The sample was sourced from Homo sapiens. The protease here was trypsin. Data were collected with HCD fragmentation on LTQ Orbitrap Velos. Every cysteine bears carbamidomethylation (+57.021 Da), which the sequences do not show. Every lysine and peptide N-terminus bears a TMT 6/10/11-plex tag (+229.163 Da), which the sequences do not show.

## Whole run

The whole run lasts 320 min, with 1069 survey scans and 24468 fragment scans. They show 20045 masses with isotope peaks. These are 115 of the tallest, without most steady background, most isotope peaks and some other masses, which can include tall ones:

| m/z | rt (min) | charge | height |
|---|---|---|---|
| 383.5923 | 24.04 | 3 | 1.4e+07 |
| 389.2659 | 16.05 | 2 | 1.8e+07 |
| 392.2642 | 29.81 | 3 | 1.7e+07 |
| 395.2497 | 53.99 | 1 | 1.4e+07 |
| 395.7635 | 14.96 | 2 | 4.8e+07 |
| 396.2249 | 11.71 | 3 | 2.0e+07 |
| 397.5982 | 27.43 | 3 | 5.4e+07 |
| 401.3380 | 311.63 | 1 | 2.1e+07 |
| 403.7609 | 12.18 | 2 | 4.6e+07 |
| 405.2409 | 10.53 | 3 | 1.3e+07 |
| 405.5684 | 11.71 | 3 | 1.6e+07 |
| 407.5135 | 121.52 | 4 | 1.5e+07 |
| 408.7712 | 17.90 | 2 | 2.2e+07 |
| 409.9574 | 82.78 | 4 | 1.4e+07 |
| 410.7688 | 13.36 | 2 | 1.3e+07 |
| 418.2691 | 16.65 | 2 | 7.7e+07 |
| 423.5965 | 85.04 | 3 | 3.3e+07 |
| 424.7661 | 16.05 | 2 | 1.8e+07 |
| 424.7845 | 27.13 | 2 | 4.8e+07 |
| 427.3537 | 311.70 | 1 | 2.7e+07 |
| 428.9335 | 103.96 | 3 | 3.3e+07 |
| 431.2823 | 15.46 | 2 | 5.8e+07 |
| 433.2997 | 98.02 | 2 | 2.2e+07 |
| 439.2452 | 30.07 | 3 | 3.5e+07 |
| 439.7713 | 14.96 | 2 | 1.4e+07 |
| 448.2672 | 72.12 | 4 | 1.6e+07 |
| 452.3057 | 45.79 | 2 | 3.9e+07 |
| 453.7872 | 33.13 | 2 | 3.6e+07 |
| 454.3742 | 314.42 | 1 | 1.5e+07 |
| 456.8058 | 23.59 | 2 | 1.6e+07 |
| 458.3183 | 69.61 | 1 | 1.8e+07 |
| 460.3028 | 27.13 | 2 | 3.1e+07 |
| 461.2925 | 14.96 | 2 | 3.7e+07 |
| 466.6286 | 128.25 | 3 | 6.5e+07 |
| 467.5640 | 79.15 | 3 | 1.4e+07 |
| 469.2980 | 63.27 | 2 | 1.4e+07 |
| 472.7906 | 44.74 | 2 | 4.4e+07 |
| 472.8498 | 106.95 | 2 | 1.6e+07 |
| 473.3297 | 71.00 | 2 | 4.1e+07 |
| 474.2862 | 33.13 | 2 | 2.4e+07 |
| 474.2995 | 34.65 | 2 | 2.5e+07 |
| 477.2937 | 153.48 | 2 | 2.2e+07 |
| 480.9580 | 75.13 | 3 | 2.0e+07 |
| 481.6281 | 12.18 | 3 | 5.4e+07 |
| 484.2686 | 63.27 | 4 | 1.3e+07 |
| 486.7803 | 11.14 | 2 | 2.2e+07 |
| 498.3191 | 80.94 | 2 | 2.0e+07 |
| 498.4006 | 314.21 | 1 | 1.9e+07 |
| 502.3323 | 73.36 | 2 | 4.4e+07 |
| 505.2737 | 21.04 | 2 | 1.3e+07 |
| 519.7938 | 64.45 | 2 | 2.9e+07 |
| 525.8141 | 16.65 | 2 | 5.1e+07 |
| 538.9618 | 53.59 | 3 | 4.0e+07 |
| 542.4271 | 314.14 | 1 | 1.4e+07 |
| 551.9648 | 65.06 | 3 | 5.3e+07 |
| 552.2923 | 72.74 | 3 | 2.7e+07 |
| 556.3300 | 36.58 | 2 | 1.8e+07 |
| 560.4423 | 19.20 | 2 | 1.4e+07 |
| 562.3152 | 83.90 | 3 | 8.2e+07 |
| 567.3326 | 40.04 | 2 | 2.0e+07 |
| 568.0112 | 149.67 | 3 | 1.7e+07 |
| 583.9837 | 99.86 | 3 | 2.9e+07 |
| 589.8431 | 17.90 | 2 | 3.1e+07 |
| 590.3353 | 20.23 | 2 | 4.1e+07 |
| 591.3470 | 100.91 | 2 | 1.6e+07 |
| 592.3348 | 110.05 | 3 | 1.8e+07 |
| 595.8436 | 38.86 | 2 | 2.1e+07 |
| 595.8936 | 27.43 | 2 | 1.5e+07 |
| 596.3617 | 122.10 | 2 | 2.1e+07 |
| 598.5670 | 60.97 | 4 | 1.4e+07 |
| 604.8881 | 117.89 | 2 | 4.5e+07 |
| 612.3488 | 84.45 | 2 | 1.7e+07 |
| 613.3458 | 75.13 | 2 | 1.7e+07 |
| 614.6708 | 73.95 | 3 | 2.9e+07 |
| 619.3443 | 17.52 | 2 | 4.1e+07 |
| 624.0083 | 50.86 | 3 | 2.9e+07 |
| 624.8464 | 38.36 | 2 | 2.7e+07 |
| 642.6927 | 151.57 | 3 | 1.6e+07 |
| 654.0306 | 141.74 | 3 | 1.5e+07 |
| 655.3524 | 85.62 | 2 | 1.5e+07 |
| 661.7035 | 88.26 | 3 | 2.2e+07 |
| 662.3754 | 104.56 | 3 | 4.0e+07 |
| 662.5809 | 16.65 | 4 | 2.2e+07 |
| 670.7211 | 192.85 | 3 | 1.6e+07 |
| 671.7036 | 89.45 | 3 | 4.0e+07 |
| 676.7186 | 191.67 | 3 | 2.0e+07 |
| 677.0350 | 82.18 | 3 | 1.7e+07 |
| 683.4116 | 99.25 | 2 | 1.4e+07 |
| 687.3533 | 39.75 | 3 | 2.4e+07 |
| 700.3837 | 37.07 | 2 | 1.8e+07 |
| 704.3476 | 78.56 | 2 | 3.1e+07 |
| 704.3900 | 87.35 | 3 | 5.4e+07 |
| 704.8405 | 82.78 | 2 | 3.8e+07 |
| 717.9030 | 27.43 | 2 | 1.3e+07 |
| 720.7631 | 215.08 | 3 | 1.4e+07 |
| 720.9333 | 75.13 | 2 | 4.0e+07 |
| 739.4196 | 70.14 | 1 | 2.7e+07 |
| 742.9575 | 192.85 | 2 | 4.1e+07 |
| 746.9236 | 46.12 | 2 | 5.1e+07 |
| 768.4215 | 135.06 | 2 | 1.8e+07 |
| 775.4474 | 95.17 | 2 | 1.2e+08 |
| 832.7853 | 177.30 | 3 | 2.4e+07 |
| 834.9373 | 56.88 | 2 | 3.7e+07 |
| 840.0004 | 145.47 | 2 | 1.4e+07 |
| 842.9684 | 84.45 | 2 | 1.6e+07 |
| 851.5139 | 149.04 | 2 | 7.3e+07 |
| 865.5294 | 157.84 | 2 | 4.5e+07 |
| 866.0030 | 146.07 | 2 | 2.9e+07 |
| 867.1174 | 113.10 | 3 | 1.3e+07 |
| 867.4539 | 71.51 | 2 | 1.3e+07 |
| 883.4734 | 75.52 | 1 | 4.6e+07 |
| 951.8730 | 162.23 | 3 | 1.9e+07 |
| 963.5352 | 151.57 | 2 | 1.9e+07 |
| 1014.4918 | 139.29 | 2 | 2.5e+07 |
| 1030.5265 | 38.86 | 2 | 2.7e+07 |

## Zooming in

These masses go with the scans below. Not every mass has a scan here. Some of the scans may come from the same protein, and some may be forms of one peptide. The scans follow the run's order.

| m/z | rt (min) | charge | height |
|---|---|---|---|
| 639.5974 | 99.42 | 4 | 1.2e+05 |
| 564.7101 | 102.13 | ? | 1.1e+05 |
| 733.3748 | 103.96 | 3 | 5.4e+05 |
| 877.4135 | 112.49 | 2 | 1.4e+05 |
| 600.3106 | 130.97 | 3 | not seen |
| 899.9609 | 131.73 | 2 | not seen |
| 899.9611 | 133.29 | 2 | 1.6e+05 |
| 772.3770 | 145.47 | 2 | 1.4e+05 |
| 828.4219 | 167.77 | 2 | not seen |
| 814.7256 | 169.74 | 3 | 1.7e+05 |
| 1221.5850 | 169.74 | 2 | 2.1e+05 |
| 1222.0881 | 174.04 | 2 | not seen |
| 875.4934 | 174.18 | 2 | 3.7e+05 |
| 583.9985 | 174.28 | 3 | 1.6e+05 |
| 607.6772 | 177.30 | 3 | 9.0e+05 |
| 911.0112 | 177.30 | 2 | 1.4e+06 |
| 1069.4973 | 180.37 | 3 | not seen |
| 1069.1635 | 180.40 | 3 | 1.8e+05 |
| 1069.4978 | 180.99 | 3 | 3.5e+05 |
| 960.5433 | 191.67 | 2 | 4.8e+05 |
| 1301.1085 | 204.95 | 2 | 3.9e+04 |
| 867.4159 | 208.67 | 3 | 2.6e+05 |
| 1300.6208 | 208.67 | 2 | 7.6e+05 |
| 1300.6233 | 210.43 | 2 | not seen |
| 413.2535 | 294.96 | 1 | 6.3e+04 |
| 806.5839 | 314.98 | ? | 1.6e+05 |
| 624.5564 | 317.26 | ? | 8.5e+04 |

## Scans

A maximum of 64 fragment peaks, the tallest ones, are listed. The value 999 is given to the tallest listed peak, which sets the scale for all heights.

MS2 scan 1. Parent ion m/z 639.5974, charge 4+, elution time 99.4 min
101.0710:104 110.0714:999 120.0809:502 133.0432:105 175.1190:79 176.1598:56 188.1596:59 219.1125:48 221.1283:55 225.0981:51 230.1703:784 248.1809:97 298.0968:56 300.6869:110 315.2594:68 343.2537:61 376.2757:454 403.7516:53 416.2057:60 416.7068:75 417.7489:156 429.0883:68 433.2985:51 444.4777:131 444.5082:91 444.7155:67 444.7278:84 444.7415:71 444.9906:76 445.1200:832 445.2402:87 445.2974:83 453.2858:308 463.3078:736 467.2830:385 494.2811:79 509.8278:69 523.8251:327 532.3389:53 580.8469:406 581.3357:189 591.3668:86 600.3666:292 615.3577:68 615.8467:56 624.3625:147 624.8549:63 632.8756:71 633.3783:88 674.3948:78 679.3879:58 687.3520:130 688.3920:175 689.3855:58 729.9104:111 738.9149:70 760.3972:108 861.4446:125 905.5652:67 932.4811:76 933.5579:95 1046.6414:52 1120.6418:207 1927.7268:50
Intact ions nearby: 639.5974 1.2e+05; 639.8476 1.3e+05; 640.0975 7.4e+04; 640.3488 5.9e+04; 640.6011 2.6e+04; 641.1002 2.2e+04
Candidate sequences:
#1 KCSVINSQTFATCHSK, 99%
Source protein: Mucin-6 (MUC6, Q6W4X9)
Matched peaks:
376.28 → y1
463.31 → y2
600.37 → y3
300.69 → y3++
760.40 → y4
861.44 → y5
932.48 → y6
417.75 → b3++
933.56 → b4
467.28 → b4++
1046.64 → b5
523.83 → b5++
580.85 → b6++
624.36 → b7++
688.39 → b8++
738.91 → b9++
445.30 → y2-H2O
615.36 → b7-H2O++
615.85 → b7-NH3++
679.39 → b8-H2O++
729.91 → b9-H2O++
905.57 → a4
219.11 → FA internal
225.10 → HS internal
298.10 → CH internal
101.07 → imm Q
110.07 → imm H
120.08 → imm F
133.04 → imm C(cam)
230.17 → intact tag

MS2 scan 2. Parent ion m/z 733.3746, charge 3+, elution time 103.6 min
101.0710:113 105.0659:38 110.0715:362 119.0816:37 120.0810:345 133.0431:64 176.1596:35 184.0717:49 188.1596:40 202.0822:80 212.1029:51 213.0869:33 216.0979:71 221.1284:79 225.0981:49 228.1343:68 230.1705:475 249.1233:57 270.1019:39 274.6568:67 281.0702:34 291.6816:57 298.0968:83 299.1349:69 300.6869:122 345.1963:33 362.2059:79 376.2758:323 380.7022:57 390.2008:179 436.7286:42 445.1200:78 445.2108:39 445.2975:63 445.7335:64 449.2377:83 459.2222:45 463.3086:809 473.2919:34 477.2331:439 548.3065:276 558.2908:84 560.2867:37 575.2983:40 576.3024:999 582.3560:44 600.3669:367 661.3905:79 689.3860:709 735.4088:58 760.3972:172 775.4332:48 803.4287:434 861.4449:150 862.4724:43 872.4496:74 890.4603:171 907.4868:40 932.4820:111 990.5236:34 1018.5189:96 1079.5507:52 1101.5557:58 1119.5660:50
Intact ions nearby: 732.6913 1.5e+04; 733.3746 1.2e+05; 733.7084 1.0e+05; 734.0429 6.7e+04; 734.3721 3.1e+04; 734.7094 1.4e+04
Relative to scan 1, this peptide measures about 357.26 Da lighter. Shared peaks include scan 1's y1, y2, y3, y3++, y4, y5 and y6. Moved by the same mass: scan 1's b4 to 576.30 (b3 here), b5 to 689.39 (b4 here).
Candidate sequences:
#1 CSVINSQTFATCHSK, 99%
Source protein: Mucin-6 (MUC6, Q6W4X9)
Matched peaks:
376.28 → y1
463.31 → y2
600.37 → y3
300.69 → y3++
760.40 → y4
380.70 → y4++
861.44 → y5
932.48 → y6
1079.55 → y7
390.20 → b1
477.23 → b2
576.30 → b3
689.39 → b4
803.43 → b5
890.46 → b6
1018.52 → b7
1119.57 → b8
445.30 → y2-H2O
582.36 → y3-H2O
291.68 → y3-H2O++
459.22 → b2-H2O
558.29 → b3-H2O
872.45 → b6-H2O
1101.56 → b8-H2O
362.21 → a1
449.24 → a2
548.31 → a3
661.39 → a4
775.43 → a5
990.52 → a7
184.07 → NS-H2O internal
202.08 → NS internal
216.10 → SQ internal
221.13 → TF-CO internal
225.10 → HS internal
228.13 → IN internal
249.12 → TF internal
270.10 → CH-CO internal
298.10 → CH internal
101.07 → imm Q
110.07 → imm H
120.08 → imm F
133.04 → imm C(cam)
230.17 → intact tag

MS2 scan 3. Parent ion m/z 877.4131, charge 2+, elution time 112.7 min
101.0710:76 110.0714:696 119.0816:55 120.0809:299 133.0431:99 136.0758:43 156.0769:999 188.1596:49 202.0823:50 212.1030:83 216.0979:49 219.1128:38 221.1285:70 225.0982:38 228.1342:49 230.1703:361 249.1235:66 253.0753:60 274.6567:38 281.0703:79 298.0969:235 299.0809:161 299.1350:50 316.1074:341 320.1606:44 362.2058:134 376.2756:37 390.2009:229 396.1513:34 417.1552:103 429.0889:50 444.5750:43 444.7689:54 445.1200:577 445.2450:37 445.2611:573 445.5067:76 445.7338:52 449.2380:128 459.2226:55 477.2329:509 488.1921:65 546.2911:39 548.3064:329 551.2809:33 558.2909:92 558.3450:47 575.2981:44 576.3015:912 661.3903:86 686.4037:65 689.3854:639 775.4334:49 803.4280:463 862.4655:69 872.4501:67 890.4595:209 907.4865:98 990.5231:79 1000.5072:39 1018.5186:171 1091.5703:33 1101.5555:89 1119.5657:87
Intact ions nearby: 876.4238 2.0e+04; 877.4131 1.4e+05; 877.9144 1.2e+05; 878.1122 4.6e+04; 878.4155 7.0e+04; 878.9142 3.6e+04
Compared with scan 2, this peptide measures about 444.29 Da lighter. The peaks in common include scan 2's b1, b2, b3, b4, b5, b6, b7 and b8. Shifted by that mass: that scan's y3 to 156.08 (y1 here), y4 to 316.11 (y2 here), y5 to 417.16 (y3 here), y6 to 488.19 (y4 here).
Candidate sequences:
#1 CSVINSQTFATCH, 99%
Source protein: Mucin-6 (MUC6, Q6W4X9)
Matched peaks:
156.08 → y1
316.11 → y2
417.16 → y3
488.19 → y4
390.20 → b1
477.23 → b2
576.30 → b3
689.39 → b4
803.43 → b5
890.46 → b6
1018.52 → b7
1119.57 → b8
298.10 → y2-H2O
459.22 → b2-H2O
558.29 → b3-H2O
872.45 → b6-H2O
1000.51 → b7-H2O
1101.56 → b8-H2O
362.21 → a1
449.24 → a2
548.31 → a3
661.39 → a4
775.43 → a5
862.47 → a6
990.52 → a7
1091.57 → a8
202.08 → NS internal
216.10 → SQ internal
219.11 → FA internal
221.13 → TF-CO internal
228.13 → IN internal
249.12 → TF internal
320.16 → TFA internal
101.07 → imm Q
110.07 → imm H
120.08 → imm F
133.04 → imm C(cam)
230.17 → intact tag

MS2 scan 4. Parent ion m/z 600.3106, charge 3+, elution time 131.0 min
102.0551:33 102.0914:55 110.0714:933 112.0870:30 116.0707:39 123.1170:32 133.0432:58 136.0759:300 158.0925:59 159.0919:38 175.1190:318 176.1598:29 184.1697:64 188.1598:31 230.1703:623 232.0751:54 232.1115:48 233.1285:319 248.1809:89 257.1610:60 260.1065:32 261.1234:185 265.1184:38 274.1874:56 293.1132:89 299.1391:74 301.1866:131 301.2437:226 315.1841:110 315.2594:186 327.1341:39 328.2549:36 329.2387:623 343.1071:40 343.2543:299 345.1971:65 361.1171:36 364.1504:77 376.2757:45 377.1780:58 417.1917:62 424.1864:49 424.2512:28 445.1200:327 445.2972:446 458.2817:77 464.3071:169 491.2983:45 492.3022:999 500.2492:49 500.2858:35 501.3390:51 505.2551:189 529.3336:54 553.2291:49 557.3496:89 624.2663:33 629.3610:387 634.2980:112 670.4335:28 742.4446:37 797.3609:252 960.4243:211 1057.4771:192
Candidate sequences:
#1 VYHLPYYEACVR, 99%
Source protein: Mucin-6 (MUC6, Q6W4X9)
Matched peaks:
175.12 → y1
274.19 → y2
505.26 → y4
634.30 → y5
797.36 → y6
960.42 → y7
1057.48 → y8
329.24 → b1
492.30 → b2
629.36 → b3
315.18 → b3++
742.44 → b4
158.09 → y1-NH3
257.16 → y2-NH3
417.19 → y3-NH3
301.24 → a1
464.31 → a2
232.08 → AC internal
232.11 → CV-CO internal
233.13 → PY-CO internal
260.11 → CV internal
261.12 → PY internal
265.12 → YE-CO internal
293.11 → YE internal
299.14 → YY-CO internal
327.13 → YY internal
343.11 → EAC-H2O internal
361.12 → EAC internal
364.15 → YEA internal
424.19 → PYY internal
553.23 → PYYE internal
624.27 → PYYEA internal
102.06 → imm E
110.07 → imm H
112.09 → imm R-NH3
133.04 → imm C(cam)
136.08 → imm Y
230.17 → intact tag

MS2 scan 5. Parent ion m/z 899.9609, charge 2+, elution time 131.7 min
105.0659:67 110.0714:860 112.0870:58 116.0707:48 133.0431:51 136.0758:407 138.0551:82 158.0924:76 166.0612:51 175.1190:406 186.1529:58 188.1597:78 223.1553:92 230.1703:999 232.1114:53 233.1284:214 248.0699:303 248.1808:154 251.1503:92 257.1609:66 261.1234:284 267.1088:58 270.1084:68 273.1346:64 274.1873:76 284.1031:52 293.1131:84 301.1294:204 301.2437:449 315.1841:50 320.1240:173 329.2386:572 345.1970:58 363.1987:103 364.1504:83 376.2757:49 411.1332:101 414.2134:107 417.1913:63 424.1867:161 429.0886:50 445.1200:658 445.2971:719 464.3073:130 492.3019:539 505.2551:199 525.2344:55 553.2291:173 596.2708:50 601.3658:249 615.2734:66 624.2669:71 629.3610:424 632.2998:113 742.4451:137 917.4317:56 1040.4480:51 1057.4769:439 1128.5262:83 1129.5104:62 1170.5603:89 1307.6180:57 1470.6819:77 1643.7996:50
The same neutral mass as scan 4, in a different charge state. The peaks in common include scan 4's b1, b2, b3, b4, y1, y2, y4 and y8.
Candidate sequences:
#1 VYHLPYYEACVR, 99%
Source protein: Mucin-6 (MUC6, Q6W4X9)
Matched peaks:
175.12 → y1
274.19 → y2
505.26 → y4
1057.48 → y8
1170.56 → y9
1307.62 → y10
1470.68 → y11
329.24 → b1
492.30 → b2
629.36 → b3
742.45 → b4
158.09 → y1-NH3
257.16 → y2-NH3
417.19 → y3-NH3
1040.45 → y8-NH3
301.24 → a1
464.31 → a2
601.37 → a3
223.16 → HL-CO internal
233.13 → PY-CO internal
251.15 → HL internal
261.12 → PY internal
273.13 → YH-CO internal
293.11 → YE internal
301.13 → YH internal
364.15 → YEA internal
414.21 → YHL internal
424.19 → PYY internal
553.23 → PYYE internal
624.27 → PYYEA internal
110.07 → imm H
112.09 → imm R-NH3
133.04 → imm C(cam)
136.08 → imm Y
230.17 → intact tag

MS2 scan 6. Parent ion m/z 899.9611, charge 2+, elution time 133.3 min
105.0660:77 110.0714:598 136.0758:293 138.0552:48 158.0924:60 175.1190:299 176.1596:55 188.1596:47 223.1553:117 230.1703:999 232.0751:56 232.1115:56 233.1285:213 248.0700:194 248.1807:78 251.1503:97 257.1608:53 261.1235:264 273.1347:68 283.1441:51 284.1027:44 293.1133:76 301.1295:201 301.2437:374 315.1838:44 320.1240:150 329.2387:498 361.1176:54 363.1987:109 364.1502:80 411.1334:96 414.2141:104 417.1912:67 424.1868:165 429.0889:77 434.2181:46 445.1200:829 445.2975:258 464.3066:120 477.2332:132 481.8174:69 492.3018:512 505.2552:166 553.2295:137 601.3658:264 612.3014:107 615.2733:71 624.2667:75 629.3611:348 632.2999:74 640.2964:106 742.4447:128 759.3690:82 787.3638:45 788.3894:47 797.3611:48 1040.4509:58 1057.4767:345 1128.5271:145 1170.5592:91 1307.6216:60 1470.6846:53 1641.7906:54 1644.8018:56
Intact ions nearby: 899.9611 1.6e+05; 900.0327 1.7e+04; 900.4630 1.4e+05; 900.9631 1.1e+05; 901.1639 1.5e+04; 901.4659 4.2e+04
Same precursor as scan 5, but 2 min later. Recurring here: that scan's b3, b4, y1, y4, y8, y9, y10 and y11.
Candidate sequences:
#1 VYHLPYYEACVR, 99%
Source protein: Mucin-6 (MUC6, Q6W4X9)
Matched peaks:
175.12 → y1
434.22 → y3
505.26 → y4
797.36 → y6
1057.48 → y8
1170.56 → y9
1307.62 → y10
1470.68 → y11
329.24 → b1
492.30 → b2
629.36 → b3
742.44 → b4
158.09 → y1-NH3
257.16 → y2-NH3
417.19 → y3-NH3
1040.45 → y8-NH3
301.24 → a1
464.31 → a2
601.37 → a3
223.16 → HL-CO internal
232.08 → AC internal
233.13 → PY-CO internal
251.15 → HL internal
261.12 → PY internal
273.13 → YH-CO internal
293.11 → YE internal
301.13 → YH internal
361.12 → EAC internal
364.15 → YEA internal
414.21 → YHL internal
424.19 → PYY internal
553.23 → PYYE internal
624.27 → PYYEA internal
110.07 → imm H
136.08 → imm Y
230.17 → intact tag

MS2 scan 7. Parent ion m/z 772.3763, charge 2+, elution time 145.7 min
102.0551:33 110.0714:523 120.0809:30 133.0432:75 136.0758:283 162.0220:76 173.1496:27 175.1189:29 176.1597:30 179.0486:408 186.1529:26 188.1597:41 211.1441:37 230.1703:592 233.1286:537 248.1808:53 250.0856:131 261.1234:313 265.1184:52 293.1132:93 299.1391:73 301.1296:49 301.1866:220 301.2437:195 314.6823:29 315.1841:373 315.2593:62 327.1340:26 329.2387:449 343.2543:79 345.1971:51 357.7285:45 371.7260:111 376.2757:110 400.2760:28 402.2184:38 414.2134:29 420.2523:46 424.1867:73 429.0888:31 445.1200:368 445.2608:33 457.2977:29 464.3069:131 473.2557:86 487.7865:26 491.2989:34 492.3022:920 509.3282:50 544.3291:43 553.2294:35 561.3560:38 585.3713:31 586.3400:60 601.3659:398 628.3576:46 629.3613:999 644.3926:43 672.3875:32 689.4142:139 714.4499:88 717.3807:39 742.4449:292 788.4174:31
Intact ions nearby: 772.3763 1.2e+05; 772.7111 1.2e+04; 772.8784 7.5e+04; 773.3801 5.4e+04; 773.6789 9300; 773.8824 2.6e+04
Against scan 5, the neutral mass is about 255.17 Da lighter. The peaks in common include scan 5's b1, b2, b3 and b4. Shifted by that mass: scan 5's y4 to 250.09 (y2 here).
Candidate sequences:
#1 VYHLPYYEAC, 99%
Source protein: Mucin-6 (MUC6, Q6W4X9)
Matched peaks:
179.05 → y1
250.09 → y2
329.24 → b1
492.30 → b2
629.36 → b3
742.44 → b4
420.25 → b5++
301.24 → a1
464.31 → a2
601.37 → a3
714.45 → a4
211.14 → LP internal
233.13 → PY-CO internal
261.12 → PY internal
265.12 → YE-CO internal
293.11 → YE internal
299.14 → YY-CO internal
301.13 → YH internal
327.13 → YY internal
414.21 → YHL internal
424.19 → PYY internal
553.23 → PYYE internal
102.06 → imm E
110.07 → imm H
133.04 → imm C(cam)
136.08 → imm Y
230.17 → intact tag

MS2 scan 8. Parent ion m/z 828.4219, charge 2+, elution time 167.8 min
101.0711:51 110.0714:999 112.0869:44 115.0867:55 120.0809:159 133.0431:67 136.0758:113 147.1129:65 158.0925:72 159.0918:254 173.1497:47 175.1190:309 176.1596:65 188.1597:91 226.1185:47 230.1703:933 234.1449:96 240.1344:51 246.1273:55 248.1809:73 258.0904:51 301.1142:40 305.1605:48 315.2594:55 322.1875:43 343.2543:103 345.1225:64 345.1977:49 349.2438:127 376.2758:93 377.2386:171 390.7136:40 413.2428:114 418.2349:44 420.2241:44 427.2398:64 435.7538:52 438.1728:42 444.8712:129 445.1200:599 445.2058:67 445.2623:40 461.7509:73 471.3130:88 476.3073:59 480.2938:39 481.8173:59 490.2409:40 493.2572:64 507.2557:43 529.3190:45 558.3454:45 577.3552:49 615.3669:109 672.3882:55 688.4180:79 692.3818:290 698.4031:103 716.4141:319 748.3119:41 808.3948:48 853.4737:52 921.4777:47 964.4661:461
Candidate sequences:
#1 FVTDPCSLNAFR, 99%
Source protein: Mucin-6 (MUC6, Q6W4X9)
Matched peaks:
175.12 → y1
322.19 → y2
964.47 → y8
377.24 → b1
476.31 → b2
577.36 → b3
692.38 → b4
158.09 → y1-NH3
305.16 → y2-NH3
490.24 → y4-NH3
349.24 → a1
345.12 → PCS internal
112.09 → imm R-NH3
120.08 → imm F
133.04 → imm C(cam)
230.17 → intact tag

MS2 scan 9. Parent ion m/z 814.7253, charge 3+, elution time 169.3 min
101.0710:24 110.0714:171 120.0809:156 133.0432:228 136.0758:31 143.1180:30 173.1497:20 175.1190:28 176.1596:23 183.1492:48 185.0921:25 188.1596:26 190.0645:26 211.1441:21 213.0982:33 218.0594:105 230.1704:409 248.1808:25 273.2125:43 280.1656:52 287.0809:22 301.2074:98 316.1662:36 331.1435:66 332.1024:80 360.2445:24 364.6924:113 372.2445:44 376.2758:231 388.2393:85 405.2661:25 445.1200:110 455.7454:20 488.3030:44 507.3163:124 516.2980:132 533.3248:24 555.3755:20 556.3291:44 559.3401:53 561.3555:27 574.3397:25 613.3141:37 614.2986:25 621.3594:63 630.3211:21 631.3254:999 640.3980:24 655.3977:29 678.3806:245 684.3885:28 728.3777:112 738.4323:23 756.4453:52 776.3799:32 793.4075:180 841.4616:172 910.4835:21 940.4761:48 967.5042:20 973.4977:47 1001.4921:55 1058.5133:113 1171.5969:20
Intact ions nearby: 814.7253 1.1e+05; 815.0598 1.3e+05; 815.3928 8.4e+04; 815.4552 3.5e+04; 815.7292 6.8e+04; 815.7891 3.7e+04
Candidate sequences:
#1 ASQDPLCGLCGNFN(deam)GNMK, 99%
Source protein: Mucin-6 (MUC6, Q6W4X9)
Matched peaks:
376.28 → y1
507.32 → y2
621.36 → y3
678.38 → y4
793.41 → y5
940.48 → y6
301.21 → b1
388.24 → b2
516.30 → b3
631.33 → b4
728.38 → b5
841.46 → b6
1001.49 → b7
1058.51 → b8
1171.60 → b9
776.38 → y5-NH3
613.31 → b4-H2O
614.30 → b4-NH3
273.21 → a1
360.24 → a2
488.30 → a3
973.50 → a7
183.15 → PL-CO internal
190.06 → CG-CO internal
211.14 → PL internal
218.06 → CG internal
331.14 → LCG internal
332.10 → CGN internal
101.07 → imm Q
120.08 → imm F
133.04 → imm C(cam)
230.17 → intact tag

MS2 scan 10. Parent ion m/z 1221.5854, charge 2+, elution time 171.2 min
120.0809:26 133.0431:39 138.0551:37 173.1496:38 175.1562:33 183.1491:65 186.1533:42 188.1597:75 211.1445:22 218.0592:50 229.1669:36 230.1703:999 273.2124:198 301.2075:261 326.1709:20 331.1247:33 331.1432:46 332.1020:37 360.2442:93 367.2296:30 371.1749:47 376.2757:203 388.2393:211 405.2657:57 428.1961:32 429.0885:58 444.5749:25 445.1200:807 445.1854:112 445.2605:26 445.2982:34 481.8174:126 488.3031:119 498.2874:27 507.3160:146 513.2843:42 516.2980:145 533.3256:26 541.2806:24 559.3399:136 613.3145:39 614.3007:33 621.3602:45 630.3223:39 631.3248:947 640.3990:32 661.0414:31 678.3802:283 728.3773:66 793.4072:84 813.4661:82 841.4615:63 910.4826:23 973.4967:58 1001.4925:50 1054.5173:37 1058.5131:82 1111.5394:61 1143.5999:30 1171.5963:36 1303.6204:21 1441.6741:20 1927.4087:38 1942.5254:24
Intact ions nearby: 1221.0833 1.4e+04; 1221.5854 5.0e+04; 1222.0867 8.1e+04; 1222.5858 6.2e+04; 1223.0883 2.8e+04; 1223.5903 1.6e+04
Same neutral mass as scan 9, at another charge, but 2 min later. Shared peaks include that scan's b7, b8, b9, y1, y2, y3, y4 and y5.
Candidate sequences:
#1 ASQDPLCGLCGNFN(deam)GNMK, 99%
Source protein: Mucin-6 (MUC6, Q6W4X9)
Matched peaks:
376.28 → y1
507.32 → y2
621.36 → y3
678.38 → y4
793.41 → y5
1054.52 → y7
1111.54 → y8
1441.67 → y11
301.21 → b1
388.24 → b2
516.30 → b3
631.32 → b4
728.38 → b5
841.46 → b6
1001.49 → b7
1058.51 → b8
1171.60 → b9
498.29 → b3-H2O
613.31 → b4-H2O
614.30 → b4-NH3
273.21 → a1
360.24 → a2
488.30 → a3
813.47 → a6
973.50 → a7
1143.60 → a9
183.15 → PL-CO internal
211.14 → PL internal
218.06 → CG internal
326.17 → DPL internal
331.12 → SQD internal
331.14 → LCG internal
332.10 → CGN internal
371.17 → PLC internal
428.20 → PLCG internal
445.19 → LCGN internal
541.28 → PLCGL internal
120.08 → imm F
133.04 → imm C(cam)
230.17 → intact tag

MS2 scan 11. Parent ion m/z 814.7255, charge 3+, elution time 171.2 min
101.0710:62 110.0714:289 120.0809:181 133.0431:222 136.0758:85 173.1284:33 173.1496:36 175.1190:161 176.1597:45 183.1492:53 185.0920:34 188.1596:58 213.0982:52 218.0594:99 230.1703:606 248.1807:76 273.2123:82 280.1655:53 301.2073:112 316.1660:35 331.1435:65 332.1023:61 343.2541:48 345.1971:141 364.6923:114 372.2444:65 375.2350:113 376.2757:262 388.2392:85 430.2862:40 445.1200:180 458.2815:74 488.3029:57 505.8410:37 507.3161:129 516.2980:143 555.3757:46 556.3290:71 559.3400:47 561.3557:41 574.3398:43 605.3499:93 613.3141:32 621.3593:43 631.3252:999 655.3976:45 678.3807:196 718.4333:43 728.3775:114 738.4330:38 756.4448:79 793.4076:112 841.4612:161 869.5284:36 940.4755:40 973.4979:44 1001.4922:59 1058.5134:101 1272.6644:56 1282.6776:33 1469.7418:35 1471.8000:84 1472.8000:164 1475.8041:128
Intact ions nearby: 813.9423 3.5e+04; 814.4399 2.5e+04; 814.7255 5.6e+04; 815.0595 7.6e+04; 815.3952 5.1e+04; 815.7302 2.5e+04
The same precursor as scan 9, but 2 min later. The peaks in common include that scan's b7, b8, y1, y2, y3, y4, y5 and y6.
Candidate sequences:
#1 ASQDPLCGLCGNFN(deam)GNMK, 99%
Source protein: Mucin-6 (MUC6, Q6W4X9)
Matched peaks:
376.28 → y1
507.32 → y2
621.36 → y3
678.38 → y4
793.41 → y5
940.48 → y6
301.21 → b1
388.24 → b2
516.30 → b3
631.33 → b4
728.38 → b5
841.46 → b6
1001.49 → b7
1058.51 → b8
613.31 → b4-H2O
273.21 → a1
488.30 → a3
973.50 → a7
218.06 → CG internal
331.14 → LCG internal
332.10 → CGN internal
101.07 → imm Q
120.08 → imm F
133.04 → imm C(cam)
230.17 → intact tag

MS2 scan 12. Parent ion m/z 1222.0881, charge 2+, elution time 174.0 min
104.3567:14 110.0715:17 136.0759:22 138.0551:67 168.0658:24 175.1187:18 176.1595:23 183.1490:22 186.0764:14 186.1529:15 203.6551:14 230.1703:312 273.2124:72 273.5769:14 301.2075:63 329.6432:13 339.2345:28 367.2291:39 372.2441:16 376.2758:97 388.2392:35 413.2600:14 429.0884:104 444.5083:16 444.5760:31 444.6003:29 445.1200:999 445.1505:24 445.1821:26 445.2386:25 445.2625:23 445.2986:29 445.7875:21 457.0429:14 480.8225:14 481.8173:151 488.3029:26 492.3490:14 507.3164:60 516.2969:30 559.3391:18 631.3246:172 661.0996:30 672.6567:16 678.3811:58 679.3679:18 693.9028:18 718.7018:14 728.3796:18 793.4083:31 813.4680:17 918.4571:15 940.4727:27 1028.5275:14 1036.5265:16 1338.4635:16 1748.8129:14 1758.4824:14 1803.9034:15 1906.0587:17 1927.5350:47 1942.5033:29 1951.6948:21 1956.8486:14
Candidate sequences:
#1 ASQDPLCGLCGNFN(deam)GNMK picked at isotope +1, 80%
Source protein: Mucin-6 (MUC6, Q6W4X9), if the peptide is right
Matched peaks:
376.28 → y1
507.32 → y2
678.38 → y4
793.41 → y5
940.47 → y6
301.21 → b1
388.24 → b2
516.30 → b3
631.32 → b4
728.38 → b5
273.21 → a1
488.30 → a3
230.17 → intact tag

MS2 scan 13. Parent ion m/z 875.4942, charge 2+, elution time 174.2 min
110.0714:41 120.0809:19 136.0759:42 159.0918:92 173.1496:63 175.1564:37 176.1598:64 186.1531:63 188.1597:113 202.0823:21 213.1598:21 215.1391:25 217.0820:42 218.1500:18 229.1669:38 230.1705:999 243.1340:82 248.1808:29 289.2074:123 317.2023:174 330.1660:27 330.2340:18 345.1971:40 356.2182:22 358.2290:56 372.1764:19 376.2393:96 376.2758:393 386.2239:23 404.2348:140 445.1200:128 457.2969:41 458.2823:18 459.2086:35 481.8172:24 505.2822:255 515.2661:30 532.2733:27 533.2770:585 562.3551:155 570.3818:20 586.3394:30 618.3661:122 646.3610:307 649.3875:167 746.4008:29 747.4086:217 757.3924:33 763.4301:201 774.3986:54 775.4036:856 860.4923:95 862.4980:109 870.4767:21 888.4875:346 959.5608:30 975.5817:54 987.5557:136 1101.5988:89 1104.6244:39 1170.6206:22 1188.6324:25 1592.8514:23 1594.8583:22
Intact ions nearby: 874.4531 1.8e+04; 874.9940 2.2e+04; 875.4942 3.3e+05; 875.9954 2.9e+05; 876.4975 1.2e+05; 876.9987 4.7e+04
Candidate sequences:
#1 SSELELVNSWK, 99%
Source protein: Mucin-6 (MUC6, Q6W4X9)
Matched peaks:
376.28 → y1
562.36 → y2
649.39 → y3
763.43 → y4
862.50 → y5
975.58 → y6
1104.62 → y7
317.20 → b1
404.23 → b2
533.28 → b3
646.36 → b4
775.40 → b5
888.49 → b6
987.56 → b7
1101.60 → b8
1188.63 → b9
746.40 → y4-NH3
386.22 → b2-H2O
515.27 → b3-H2O
757.39 → b5-H2O
870.48 → b6-H2O
1170.62 → b9-H2O
289.21 → a1
376.24 → a2
505.28 → a3
618.37 → a4
747.41 → a5
860.49 → a6
959.56 → a7
202.08 → NS internal
213.16 → LV internal
215.14 → EL-CO internal
217.08 → SE internal
243.13 → EL internal
330.17 → SEL internal
356.22 → LEL internal
372.18 → ELE internal
459.21 → SELE internal
159.09 → imm W
230.17 → intact tag

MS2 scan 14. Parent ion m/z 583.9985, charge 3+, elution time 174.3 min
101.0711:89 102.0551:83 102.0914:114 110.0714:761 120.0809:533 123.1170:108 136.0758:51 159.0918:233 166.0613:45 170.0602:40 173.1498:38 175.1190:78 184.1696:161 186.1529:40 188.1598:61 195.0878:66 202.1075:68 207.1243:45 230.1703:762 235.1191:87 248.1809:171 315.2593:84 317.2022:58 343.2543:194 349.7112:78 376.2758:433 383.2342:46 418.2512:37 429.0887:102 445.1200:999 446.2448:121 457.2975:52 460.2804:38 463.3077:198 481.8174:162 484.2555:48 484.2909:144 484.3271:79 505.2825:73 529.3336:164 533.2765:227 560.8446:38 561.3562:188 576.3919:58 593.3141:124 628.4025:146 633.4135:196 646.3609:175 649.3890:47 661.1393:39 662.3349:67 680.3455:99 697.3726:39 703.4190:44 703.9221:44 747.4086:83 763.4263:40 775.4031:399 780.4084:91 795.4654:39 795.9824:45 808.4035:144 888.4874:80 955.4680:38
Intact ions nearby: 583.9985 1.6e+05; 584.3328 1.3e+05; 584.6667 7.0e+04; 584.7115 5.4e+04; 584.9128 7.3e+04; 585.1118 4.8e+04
The same neutral mass as scan 13, at another charge and at about the same time. Recurring here: scan 13's b1, b3, b4, b5, b6, y1, y3 and y4.
Candidate sequences:
#1 SSELELVNSWK, 95%
Source protein: Mucin-6 (MUC6, Q6W4X9)
Matched peaks:
376.28 → y1
649.39 → y3
763.43 → y4
317.20 → b1
533.28 → b3
646.36 → b4
775.40 → b5
888.49 → b6
505.28 → a3
747.41 → a5
102.06 → imm E
159.09 → imm W
230.17 → intact tag

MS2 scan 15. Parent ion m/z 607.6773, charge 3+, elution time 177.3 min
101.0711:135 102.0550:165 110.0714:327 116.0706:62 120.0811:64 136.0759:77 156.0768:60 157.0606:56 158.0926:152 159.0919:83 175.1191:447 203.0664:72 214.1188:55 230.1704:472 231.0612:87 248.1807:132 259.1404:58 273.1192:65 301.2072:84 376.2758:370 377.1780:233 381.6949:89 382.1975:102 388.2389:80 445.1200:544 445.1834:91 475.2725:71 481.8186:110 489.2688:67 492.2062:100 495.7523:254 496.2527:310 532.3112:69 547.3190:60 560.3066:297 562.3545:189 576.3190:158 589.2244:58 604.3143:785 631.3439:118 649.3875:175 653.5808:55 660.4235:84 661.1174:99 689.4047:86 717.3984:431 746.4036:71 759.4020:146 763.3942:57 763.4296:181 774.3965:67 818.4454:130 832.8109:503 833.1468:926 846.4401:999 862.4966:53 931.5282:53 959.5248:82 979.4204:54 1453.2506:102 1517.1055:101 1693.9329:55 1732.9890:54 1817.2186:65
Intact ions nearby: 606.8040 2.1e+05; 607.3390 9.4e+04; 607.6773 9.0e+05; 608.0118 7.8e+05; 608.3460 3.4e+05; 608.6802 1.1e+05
Against scan 13, this peptide measures about 71.04 Da heavier. The peaks in common include scan 13's y1, y2, y3, y4 and y5. Moved by the same mass: scan 13's b1 to 388.24 (b2 here), b2 to 475.27 (b3 here), b3 to 604.31 (b4 here), b4 to 717.40 (b5 here), b5 to 846.44 (b6 here).
Candidate sequences:
#1 ASSELELVNSWK, 99%
Source protein: Mucin-6 (MUC6, Q6W4X9)
Matched peaks:
376.28 → y1
562.35 → y2
649.39 → y3
763.43 → y4
862.50 → y5
301.21 → b1
388.24 → b2
475.27 → b3
604.31 → b4
717.40 → b5
846.44 → b6
959.52 → b7
746.40 → y4-NH3
576.32 → a4
689.40 → a5
818.45 → a6
931.53 → a7
102.06 → imm E
159.09 → imm W
230.17 → intact tag

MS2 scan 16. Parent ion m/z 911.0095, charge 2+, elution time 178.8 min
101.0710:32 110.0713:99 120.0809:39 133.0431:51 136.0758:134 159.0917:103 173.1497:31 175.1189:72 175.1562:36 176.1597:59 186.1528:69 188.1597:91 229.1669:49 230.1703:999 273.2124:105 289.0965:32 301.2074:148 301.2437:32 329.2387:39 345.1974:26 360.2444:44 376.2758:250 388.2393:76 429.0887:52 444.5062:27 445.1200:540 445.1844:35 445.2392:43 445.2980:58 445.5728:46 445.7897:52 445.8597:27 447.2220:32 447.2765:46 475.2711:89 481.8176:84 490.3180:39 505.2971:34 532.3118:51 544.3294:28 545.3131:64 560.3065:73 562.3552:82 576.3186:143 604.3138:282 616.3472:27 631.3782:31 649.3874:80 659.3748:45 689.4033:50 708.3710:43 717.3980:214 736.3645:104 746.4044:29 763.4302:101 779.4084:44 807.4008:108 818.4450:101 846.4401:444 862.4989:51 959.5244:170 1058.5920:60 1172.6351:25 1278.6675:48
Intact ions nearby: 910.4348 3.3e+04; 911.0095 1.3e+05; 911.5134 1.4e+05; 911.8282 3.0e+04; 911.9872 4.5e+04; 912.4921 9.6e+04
Same neutral mass as scan 15, in a different charge state. Shared peaks include scan 15's b5, b6, b7, y1, y2, y3, y4 and y5.
Candidate sequences:
#1 ASSELELVNSWK, 99%
Source protein: Mucin-6 (MUC6, Q6W4X9)
Matched peaks:
376.28 → y1
562.36 → y2
649.39 → y3
763.43 → y4
862.50 → y5
301.21 → b1
388.24 → b2
475.27 → b3
604.31 → b4
717.40 → b5
846.44 → b6
959.52 → b7
1058.59 → b8
1172.64 → b9
631.38 → y3-H2O
746.40 → y4-NH3
273.21 → a1
360.24 → a2
447.28 → a3
576.32 → a4
689.40 → a5
818.45 → a6
159.09 → imm W
230.17 → intact tag

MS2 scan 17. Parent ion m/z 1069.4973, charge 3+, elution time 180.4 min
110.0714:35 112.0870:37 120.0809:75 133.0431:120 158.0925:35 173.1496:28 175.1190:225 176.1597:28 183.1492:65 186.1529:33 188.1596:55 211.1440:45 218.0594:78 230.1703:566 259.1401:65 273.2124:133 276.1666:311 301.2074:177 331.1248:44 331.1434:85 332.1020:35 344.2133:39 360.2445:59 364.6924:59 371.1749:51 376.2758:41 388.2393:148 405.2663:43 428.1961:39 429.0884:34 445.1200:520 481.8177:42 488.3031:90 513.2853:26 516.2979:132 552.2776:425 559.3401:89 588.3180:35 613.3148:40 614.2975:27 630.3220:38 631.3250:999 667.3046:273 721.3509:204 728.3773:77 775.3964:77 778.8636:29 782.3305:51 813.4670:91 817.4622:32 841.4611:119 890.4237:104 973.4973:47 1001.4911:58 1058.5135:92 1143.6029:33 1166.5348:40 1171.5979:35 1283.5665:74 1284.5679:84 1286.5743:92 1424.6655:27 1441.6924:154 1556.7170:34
Candidate sequences:
#1 ASQDPLCGLCGNFN(deam)GNMKDDFETR picked at isotope +1, 90%
Source protein: Mucin-6 (MUC6, Q6W4X9)
Matched peaks:
175.12 → y1
276.17 → y2
552.28 → y4
667.30 → y5
782.33 → y6
1441.69 → y10
721.35 → y10++
1556.72 → y11
778.86 → y11++
301.21 → b1
388.24 → b2
516.30 → b3
631.33 → b4
728.38 → b5
841.46 → b6
1001.49 → b7
1058.51 → b8
1171.60 → b9
158.09 → y1-NH3
259.14 → y2-NH3
1424.67 → y10-NH3
613.31 → b4-H2O
614.30 → b4-NH3
273.21 → a1
360.24 → a2
488.30 → a3
813.47 → a6
973.50 → a7
1143.60 → a9
183.15 → PL-CO internal
211.14 → PL internal
218.06 → CG internal
331.12 → SQD internal
331.14 → LCG internal
332.10 → CGN internal
371.17 → PLC internal
428.20 → PLCG internal
588.32 → KDD internal
112.09 → imm R-NH3
120.08 → imm F
133.04 → imm C(cam)
230.17 → intact tag

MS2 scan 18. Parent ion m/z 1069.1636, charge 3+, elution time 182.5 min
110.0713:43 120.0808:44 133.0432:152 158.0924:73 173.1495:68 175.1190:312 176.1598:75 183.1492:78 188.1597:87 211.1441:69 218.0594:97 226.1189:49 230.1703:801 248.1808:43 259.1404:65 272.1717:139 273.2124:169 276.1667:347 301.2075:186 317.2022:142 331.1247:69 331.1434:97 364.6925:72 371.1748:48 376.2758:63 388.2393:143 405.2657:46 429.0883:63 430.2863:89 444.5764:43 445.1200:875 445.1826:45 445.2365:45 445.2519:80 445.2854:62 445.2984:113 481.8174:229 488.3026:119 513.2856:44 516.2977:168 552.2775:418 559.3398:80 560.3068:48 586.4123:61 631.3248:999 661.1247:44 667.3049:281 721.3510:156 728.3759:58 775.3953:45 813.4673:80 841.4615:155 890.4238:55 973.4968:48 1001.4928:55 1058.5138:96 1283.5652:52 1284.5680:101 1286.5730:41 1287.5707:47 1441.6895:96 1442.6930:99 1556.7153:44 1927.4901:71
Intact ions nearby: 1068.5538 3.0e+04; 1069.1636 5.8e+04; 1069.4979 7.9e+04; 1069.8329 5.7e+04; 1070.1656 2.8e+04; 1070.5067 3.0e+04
Against scan 10, the neutral mass is about 763.31 Da heavier. Shared peaks include scan 10's b1, b2, b3, b4, b5, b6, b7 and b8. Moved by the same mass: scan 10's y4 to 1441.69 (y10 here), y5 to 1556.72 (y11 here).
Candidate sequences:
#1 ASQDPLCGLCGNFN(deam)GNMKDDFETR, 98%
Source protein: Mucin-6 (MUC6, Q6W4X9)
Matched peaks:
175.12 → y1
276.17 → y2
552.28 → y4
667.30 → y5
1441.69 → y10
721.35 → y10++
1556.72 → y11
301.21 → b1
388.24 → b2
516.30 → b3
631.32 → b4
728.38 → b5
841.46 → b6
1001.49 → b7
1058.51 → b8
158.09 → y1-NH3
259.14 → y2-NH3
273.21 → a1
488.30 → a3
813.47 → a6
973.50 → a7
183.15 → PL-CO internal
211.14 → PL internal
218.06 → CG internal
331.12 → SQD internal
331.14 → LCG internal
371.17 → PLC internal
120.08 → imm F
133.04 → imm C(cam)
230.17 → intact tag
1442.69 → y10 13C

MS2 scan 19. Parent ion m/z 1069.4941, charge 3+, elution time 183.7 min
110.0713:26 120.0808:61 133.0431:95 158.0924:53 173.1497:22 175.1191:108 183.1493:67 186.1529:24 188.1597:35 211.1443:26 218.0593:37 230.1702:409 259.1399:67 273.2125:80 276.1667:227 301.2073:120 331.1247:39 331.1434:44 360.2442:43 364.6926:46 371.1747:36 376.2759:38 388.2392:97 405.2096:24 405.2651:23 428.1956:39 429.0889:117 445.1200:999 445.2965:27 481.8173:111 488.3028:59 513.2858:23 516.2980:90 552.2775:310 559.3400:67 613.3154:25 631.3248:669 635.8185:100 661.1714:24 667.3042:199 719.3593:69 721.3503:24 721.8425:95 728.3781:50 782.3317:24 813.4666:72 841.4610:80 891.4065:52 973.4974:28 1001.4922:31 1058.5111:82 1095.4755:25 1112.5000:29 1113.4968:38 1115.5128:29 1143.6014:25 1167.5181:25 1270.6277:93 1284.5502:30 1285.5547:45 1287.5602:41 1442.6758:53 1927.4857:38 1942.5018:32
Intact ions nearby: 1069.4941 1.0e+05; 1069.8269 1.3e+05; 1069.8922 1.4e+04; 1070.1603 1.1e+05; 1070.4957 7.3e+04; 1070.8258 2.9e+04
Candidate sequences:
#1 ASQDPLCGLCGNFNGN(deam)MKDDFETR picked at isotope +1, 85%
Source protein: Mucin-6 (MUC6, Q6W4X9)
Matched peaks:
175.12 → y1
276.17 → y2
405.21 → y3
552.28 → y4
667.30 → y5
782.33 → y6
1270.63 → y8
635.82 → y8++
1442.68 → y10
721.84 → y10++
301.21 → b1
388.24 → b2
516.30 → b3
631.32 → b4
728.38 → b5
841.46 → b6
1001.49 → b7
1058.51 → b8
158.09 → y1-NH3
259.14 → y2-NH3
613.32 → b4-H2O
273.21 → a1
360.24 → a2
488.30 → a3
813.47 → a6
973.50 → a7
183.15 → PL-CO internal
211.14 → PL internal
218.06 → CG internal
331.12 → SQD internal
331.14 → LCG internal
371.17 → PLC internal
428.20 → PLCG internal
719.36 → N(deam)MKD internal
120.08 → imm F
133.04 → imm C(cam)
230.17 → intact tag

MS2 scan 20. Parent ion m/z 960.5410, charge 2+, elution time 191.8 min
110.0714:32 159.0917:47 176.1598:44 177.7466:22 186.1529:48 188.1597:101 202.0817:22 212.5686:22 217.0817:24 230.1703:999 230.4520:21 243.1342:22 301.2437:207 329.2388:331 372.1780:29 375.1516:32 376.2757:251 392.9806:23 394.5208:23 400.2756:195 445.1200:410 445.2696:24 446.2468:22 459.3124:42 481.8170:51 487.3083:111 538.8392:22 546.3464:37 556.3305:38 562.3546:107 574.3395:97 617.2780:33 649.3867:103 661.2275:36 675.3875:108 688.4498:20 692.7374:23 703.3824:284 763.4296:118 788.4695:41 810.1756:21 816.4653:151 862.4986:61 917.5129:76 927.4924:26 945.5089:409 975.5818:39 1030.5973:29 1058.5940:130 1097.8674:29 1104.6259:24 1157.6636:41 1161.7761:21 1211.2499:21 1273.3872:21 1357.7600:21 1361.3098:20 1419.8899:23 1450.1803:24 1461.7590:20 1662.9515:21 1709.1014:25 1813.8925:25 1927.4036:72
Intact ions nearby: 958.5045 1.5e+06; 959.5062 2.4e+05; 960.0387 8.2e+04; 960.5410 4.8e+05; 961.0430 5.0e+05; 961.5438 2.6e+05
Relative to scan 15, the neutral mass is about 99.06 Da heavier. The peaks in common include scan 15's y1, y2, y3, y4 and y5. Moved by the same mass: that scan's b2 to 487.31 (b3 here), b3 to 574.34 (b4 here), b4 to 703.38 (b5 here), b5 to 816.47 (b6 here), b6 to 945.51 (b7 here).
Candidate sequences:
#1 VASSELELVNSWK, 90%
Source protein: Mucin-6 (MUC6, Q6W4X9)
Matched peaks:
376.28 → y1
562.35 → y2
649.39 → y3
763.43 → y4
862.50 → y5
975.58 → y6
1104.63 → y7
329.24 → b1
400.28 → b2
487.31 → b3
574.34 → b4
703.38 → b5
816.47 → b6
945.51 → b7
1058.59 → b8
1157.66 → b9
556.33 → b4-H2O
927.49 → b7-H2O
301.24 → a1
459.31 → a3
546.35 → a4
675.39 → a5
788.47 → a6
917.51 → a7
1030.60 → a8
202.08 → NS internal
217.08 → SE internal
243.13 → EL internal
372.18 → ELE internal
375.15 → ASSE internal
159.09 → imm W
230.17 → intact tag

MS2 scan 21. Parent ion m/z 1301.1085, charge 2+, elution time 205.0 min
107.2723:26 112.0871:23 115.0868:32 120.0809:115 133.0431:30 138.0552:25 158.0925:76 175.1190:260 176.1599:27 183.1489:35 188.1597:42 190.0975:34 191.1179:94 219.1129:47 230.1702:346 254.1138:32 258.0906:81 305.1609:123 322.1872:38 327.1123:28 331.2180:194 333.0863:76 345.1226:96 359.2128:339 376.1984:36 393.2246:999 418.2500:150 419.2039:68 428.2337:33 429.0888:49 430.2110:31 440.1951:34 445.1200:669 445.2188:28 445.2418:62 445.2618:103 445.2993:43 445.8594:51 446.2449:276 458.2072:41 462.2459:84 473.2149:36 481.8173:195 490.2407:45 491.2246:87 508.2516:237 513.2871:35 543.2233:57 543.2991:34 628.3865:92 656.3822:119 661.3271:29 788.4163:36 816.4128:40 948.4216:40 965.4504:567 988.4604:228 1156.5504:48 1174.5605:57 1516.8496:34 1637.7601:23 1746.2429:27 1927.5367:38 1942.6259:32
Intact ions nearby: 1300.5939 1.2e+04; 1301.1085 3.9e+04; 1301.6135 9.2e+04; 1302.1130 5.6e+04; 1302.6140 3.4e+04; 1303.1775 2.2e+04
Candidate sequences:
#1 ESPLCGDVSFVTDPCSLN(deam)AFR, 99%
Source protein: Mucin-6 (MUC6, Q6W4X9)
Matched peaks:
175.12 → y1
322.19 → y2
393.22 → y3
508.25 → y4
965.45 → y8
359.21 → b1
446.24 → b2
543.30 → b3
656.38 → b4
816.41 → b5
988.46 → b7
1174.56 → b9
158.09 → y1-NH3
305.16 → y2-NH3
376.20 → y3-NH3
490.24 → y4-H2O
491.22 → y4-NH3
948.42 → y8-NH3
428.23 → b2-H2O
1156.55 → b9-H2O
331.22 → a1
418.25 → a2
628.39 → a4
788.42 → a5
191.12 → AF-CO internal
219.11 → AF internal
258.09 → PC internal
327.11 → PCS-H2O internal
333.09 → CGD internal
345.12 → PCS internal
458.21 → SPLC internal
543.22 → PLCGD internal
112.09 → imm R-NH3
120.08 → imm F
133.04 → imm C(cam)
230.17 → intact tag

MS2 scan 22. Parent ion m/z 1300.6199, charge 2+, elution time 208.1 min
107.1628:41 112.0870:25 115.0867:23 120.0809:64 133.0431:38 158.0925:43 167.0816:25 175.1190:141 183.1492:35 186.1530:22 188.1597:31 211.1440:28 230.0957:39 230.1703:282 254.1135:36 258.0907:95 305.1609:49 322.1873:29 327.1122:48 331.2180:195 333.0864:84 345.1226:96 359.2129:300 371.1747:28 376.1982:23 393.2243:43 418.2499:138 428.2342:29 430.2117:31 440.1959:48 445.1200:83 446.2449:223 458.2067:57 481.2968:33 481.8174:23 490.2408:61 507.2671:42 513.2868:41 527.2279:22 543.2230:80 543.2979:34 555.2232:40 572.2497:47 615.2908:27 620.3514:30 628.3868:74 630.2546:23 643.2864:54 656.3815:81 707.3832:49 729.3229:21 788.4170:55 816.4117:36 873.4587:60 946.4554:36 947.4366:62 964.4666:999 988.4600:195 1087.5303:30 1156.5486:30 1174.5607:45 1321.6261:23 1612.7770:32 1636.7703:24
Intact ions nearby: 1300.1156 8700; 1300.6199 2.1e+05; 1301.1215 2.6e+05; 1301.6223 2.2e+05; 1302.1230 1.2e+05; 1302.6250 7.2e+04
Relative to scan 21, the neutral mass is about 0.98 Da lighter. Recurring here: scan 21's b3, b4, b5, b7, b9, y1, y2 and y3. Moved by the same mass: scan 21's y4 to 507.27, y8 to 964.47.
Candidate sequences:
#1 ESPLCGDVSFVTDPCSLNAFR, 99%
Source protein: Mucin-6 (MUC6, Q6W4X9)
Matched peaks:
175.12 → y1
322.19 → y2
393.22 → y3
507.27 → y4
620.35 → y5
707.38 → y6
964.47 → y8
1612.78 → y14
359.21 → b1
446.24 → b2
543.30 → b3
656.38 → b4
816.41 → b5
988.46 → b7
1087.53 → b8
1174.56 → b9
1321.63 → b10
1636.77 → b13
158.09 → y1-NH3
305.16 → y2-NH3
376.20 → y3-NH3
490.24 → y4-NH3
946.46 → y8-H2O
947.44 → y8-NH3
428.23 → b2-H2O
1156.55 → b9-H2O
331.22 → a1
418.25 → a2
628.39 → a4
788.42 → a5
183.15 → PL-CO internal
211.14 → PL internal
230.10 → PC-CO internal
258.09 → PC internal
327.11 → PCS-H2O internal
333.09 → CGD internal
345.12 → PCS internal
371.17 → PLC internal
458.21 → SPLC internal
543.22 → PLCGD internal
572.25 → PCSLN internal
643.29 → PCSLNA internal
112.09 → imm R-NH3
120.08 → imm F
133.04 → imm C(cam)
230.17 → intact tag

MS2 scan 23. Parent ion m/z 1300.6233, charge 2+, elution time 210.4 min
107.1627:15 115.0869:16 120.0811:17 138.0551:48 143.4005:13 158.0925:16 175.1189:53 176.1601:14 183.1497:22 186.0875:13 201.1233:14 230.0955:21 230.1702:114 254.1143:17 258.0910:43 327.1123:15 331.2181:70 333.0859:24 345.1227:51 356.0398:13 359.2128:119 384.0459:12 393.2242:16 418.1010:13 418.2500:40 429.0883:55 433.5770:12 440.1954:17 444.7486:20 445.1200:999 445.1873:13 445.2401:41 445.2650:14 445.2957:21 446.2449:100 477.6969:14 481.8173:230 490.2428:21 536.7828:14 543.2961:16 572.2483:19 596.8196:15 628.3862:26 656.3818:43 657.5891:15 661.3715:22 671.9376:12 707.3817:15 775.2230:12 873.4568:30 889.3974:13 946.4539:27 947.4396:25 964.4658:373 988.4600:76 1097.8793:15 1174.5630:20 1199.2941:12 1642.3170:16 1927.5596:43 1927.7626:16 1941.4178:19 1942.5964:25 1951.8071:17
The same precursor as scan 22, but 2 min later. The peaks in common include that scan's b3, b4, b7, b9, y1, y3, y6 and y8.
Candidate sequences:
#1 ESPLCGDVSFVTDPCSLNAFR, 99%
Source protein: Mucin-6 (MUC6, Q6W4X9)
Matched peaks:
175.12 → y1
393.22 → y3
707.38 → y6
964.47 → y8
359.21 → b1
446.24 → b2
543.30 → b3
656.38 → b4
988.46 → b7
1174.56 → b9
158.09 → y1-NH3
490.24 → y4-NH3
946.45 → y8-H2O
947.44 → y8-NH3
331.22 → a1
418.25 → a2
628.39 → a4
327.11 → PCS-H2O internal
333.09 → CGD internal
345.12 → PCS internal
572.25 → PCSLN internal
120.08 → imm F
230.17 → intact tag

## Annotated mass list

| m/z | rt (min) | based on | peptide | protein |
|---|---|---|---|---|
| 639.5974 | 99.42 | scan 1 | KCSVINSQTFATCHSK | MUC6 |
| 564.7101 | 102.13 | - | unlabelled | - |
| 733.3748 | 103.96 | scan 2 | CSVINSQTFATCHSK | MUC6 |
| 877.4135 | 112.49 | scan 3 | CSVINSQTFATCH | MUC6 |
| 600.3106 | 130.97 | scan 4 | VYHLPYYEACVR | MUC6 |
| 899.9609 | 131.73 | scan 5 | VYHLPYYEACVR | MUC6 |
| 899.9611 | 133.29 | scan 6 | VYHLPYYEACVR | MUC6 |
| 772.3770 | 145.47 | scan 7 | VYHLPYYEAC | MUC6 |
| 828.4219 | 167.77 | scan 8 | FVTDPCSLNAFR | MUC6 |
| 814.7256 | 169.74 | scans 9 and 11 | ASQDPLCGLCGNFN(deam)GNMK | MUC6 |
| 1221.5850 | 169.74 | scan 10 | ASQDPLCGLCGNFN(deam)GNMK | MUC6 |
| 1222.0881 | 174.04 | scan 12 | ASQDPLCGLCGNFN(deam)GNMK picked at isotope +1 (uncertain) | MUC6, if the peptide is right |
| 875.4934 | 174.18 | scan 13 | SSELELVNSWK | MUC6 |
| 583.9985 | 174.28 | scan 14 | SSELELVNSWK | MUC6 |
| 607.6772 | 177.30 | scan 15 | ASSELELVNSWK | MUC6 |
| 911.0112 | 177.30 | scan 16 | ASSELELVNSWK | MUC6 |
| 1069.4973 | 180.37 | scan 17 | ASQDPLCGLCGNFN(deam)GNMKDDFETR picked at isotope +1 | MUC6 |
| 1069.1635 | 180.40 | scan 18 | ASQDPLCGLCGNFN(deam)GNMKDDFETR | MUC6 |
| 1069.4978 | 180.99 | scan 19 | ASQDPLCGLCGNFNGN(deam)MKDDFETR picked at isotope +1 | MUC6 |
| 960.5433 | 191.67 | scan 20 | VASSELELVNSWK | MUC6 |
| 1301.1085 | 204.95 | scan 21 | ESPLCGDVSFVTDPCSLN(deam)AFR | MUC6 |
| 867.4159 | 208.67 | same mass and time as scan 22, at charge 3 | ESPLCGDVSFVTDPCSLNAFR | MUC6 |
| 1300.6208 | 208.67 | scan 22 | ESPLCGDVSFVTDPCSLNAFR | MUC6 |
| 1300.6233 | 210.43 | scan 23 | ESPLCGDVSFVTDPCSLNAFR | MUC6 |
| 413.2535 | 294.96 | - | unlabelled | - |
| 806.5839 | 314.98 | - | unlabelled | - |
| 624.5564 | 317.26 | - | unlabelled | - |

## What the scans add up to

- Scans 1, 2, 3, 4, 5, 6, 7, 8, 9, 10, 11, 13, 14, 15, 16, 17, 18, 19, 20, 21, 22 and 23: 12 peptides of Mucin-6 (MUC6, Q6W4X9). These scans cover residues 993-1016, 1020-1053 and 1060-1087 of its 2439 residues. Scan 12 may belong here too.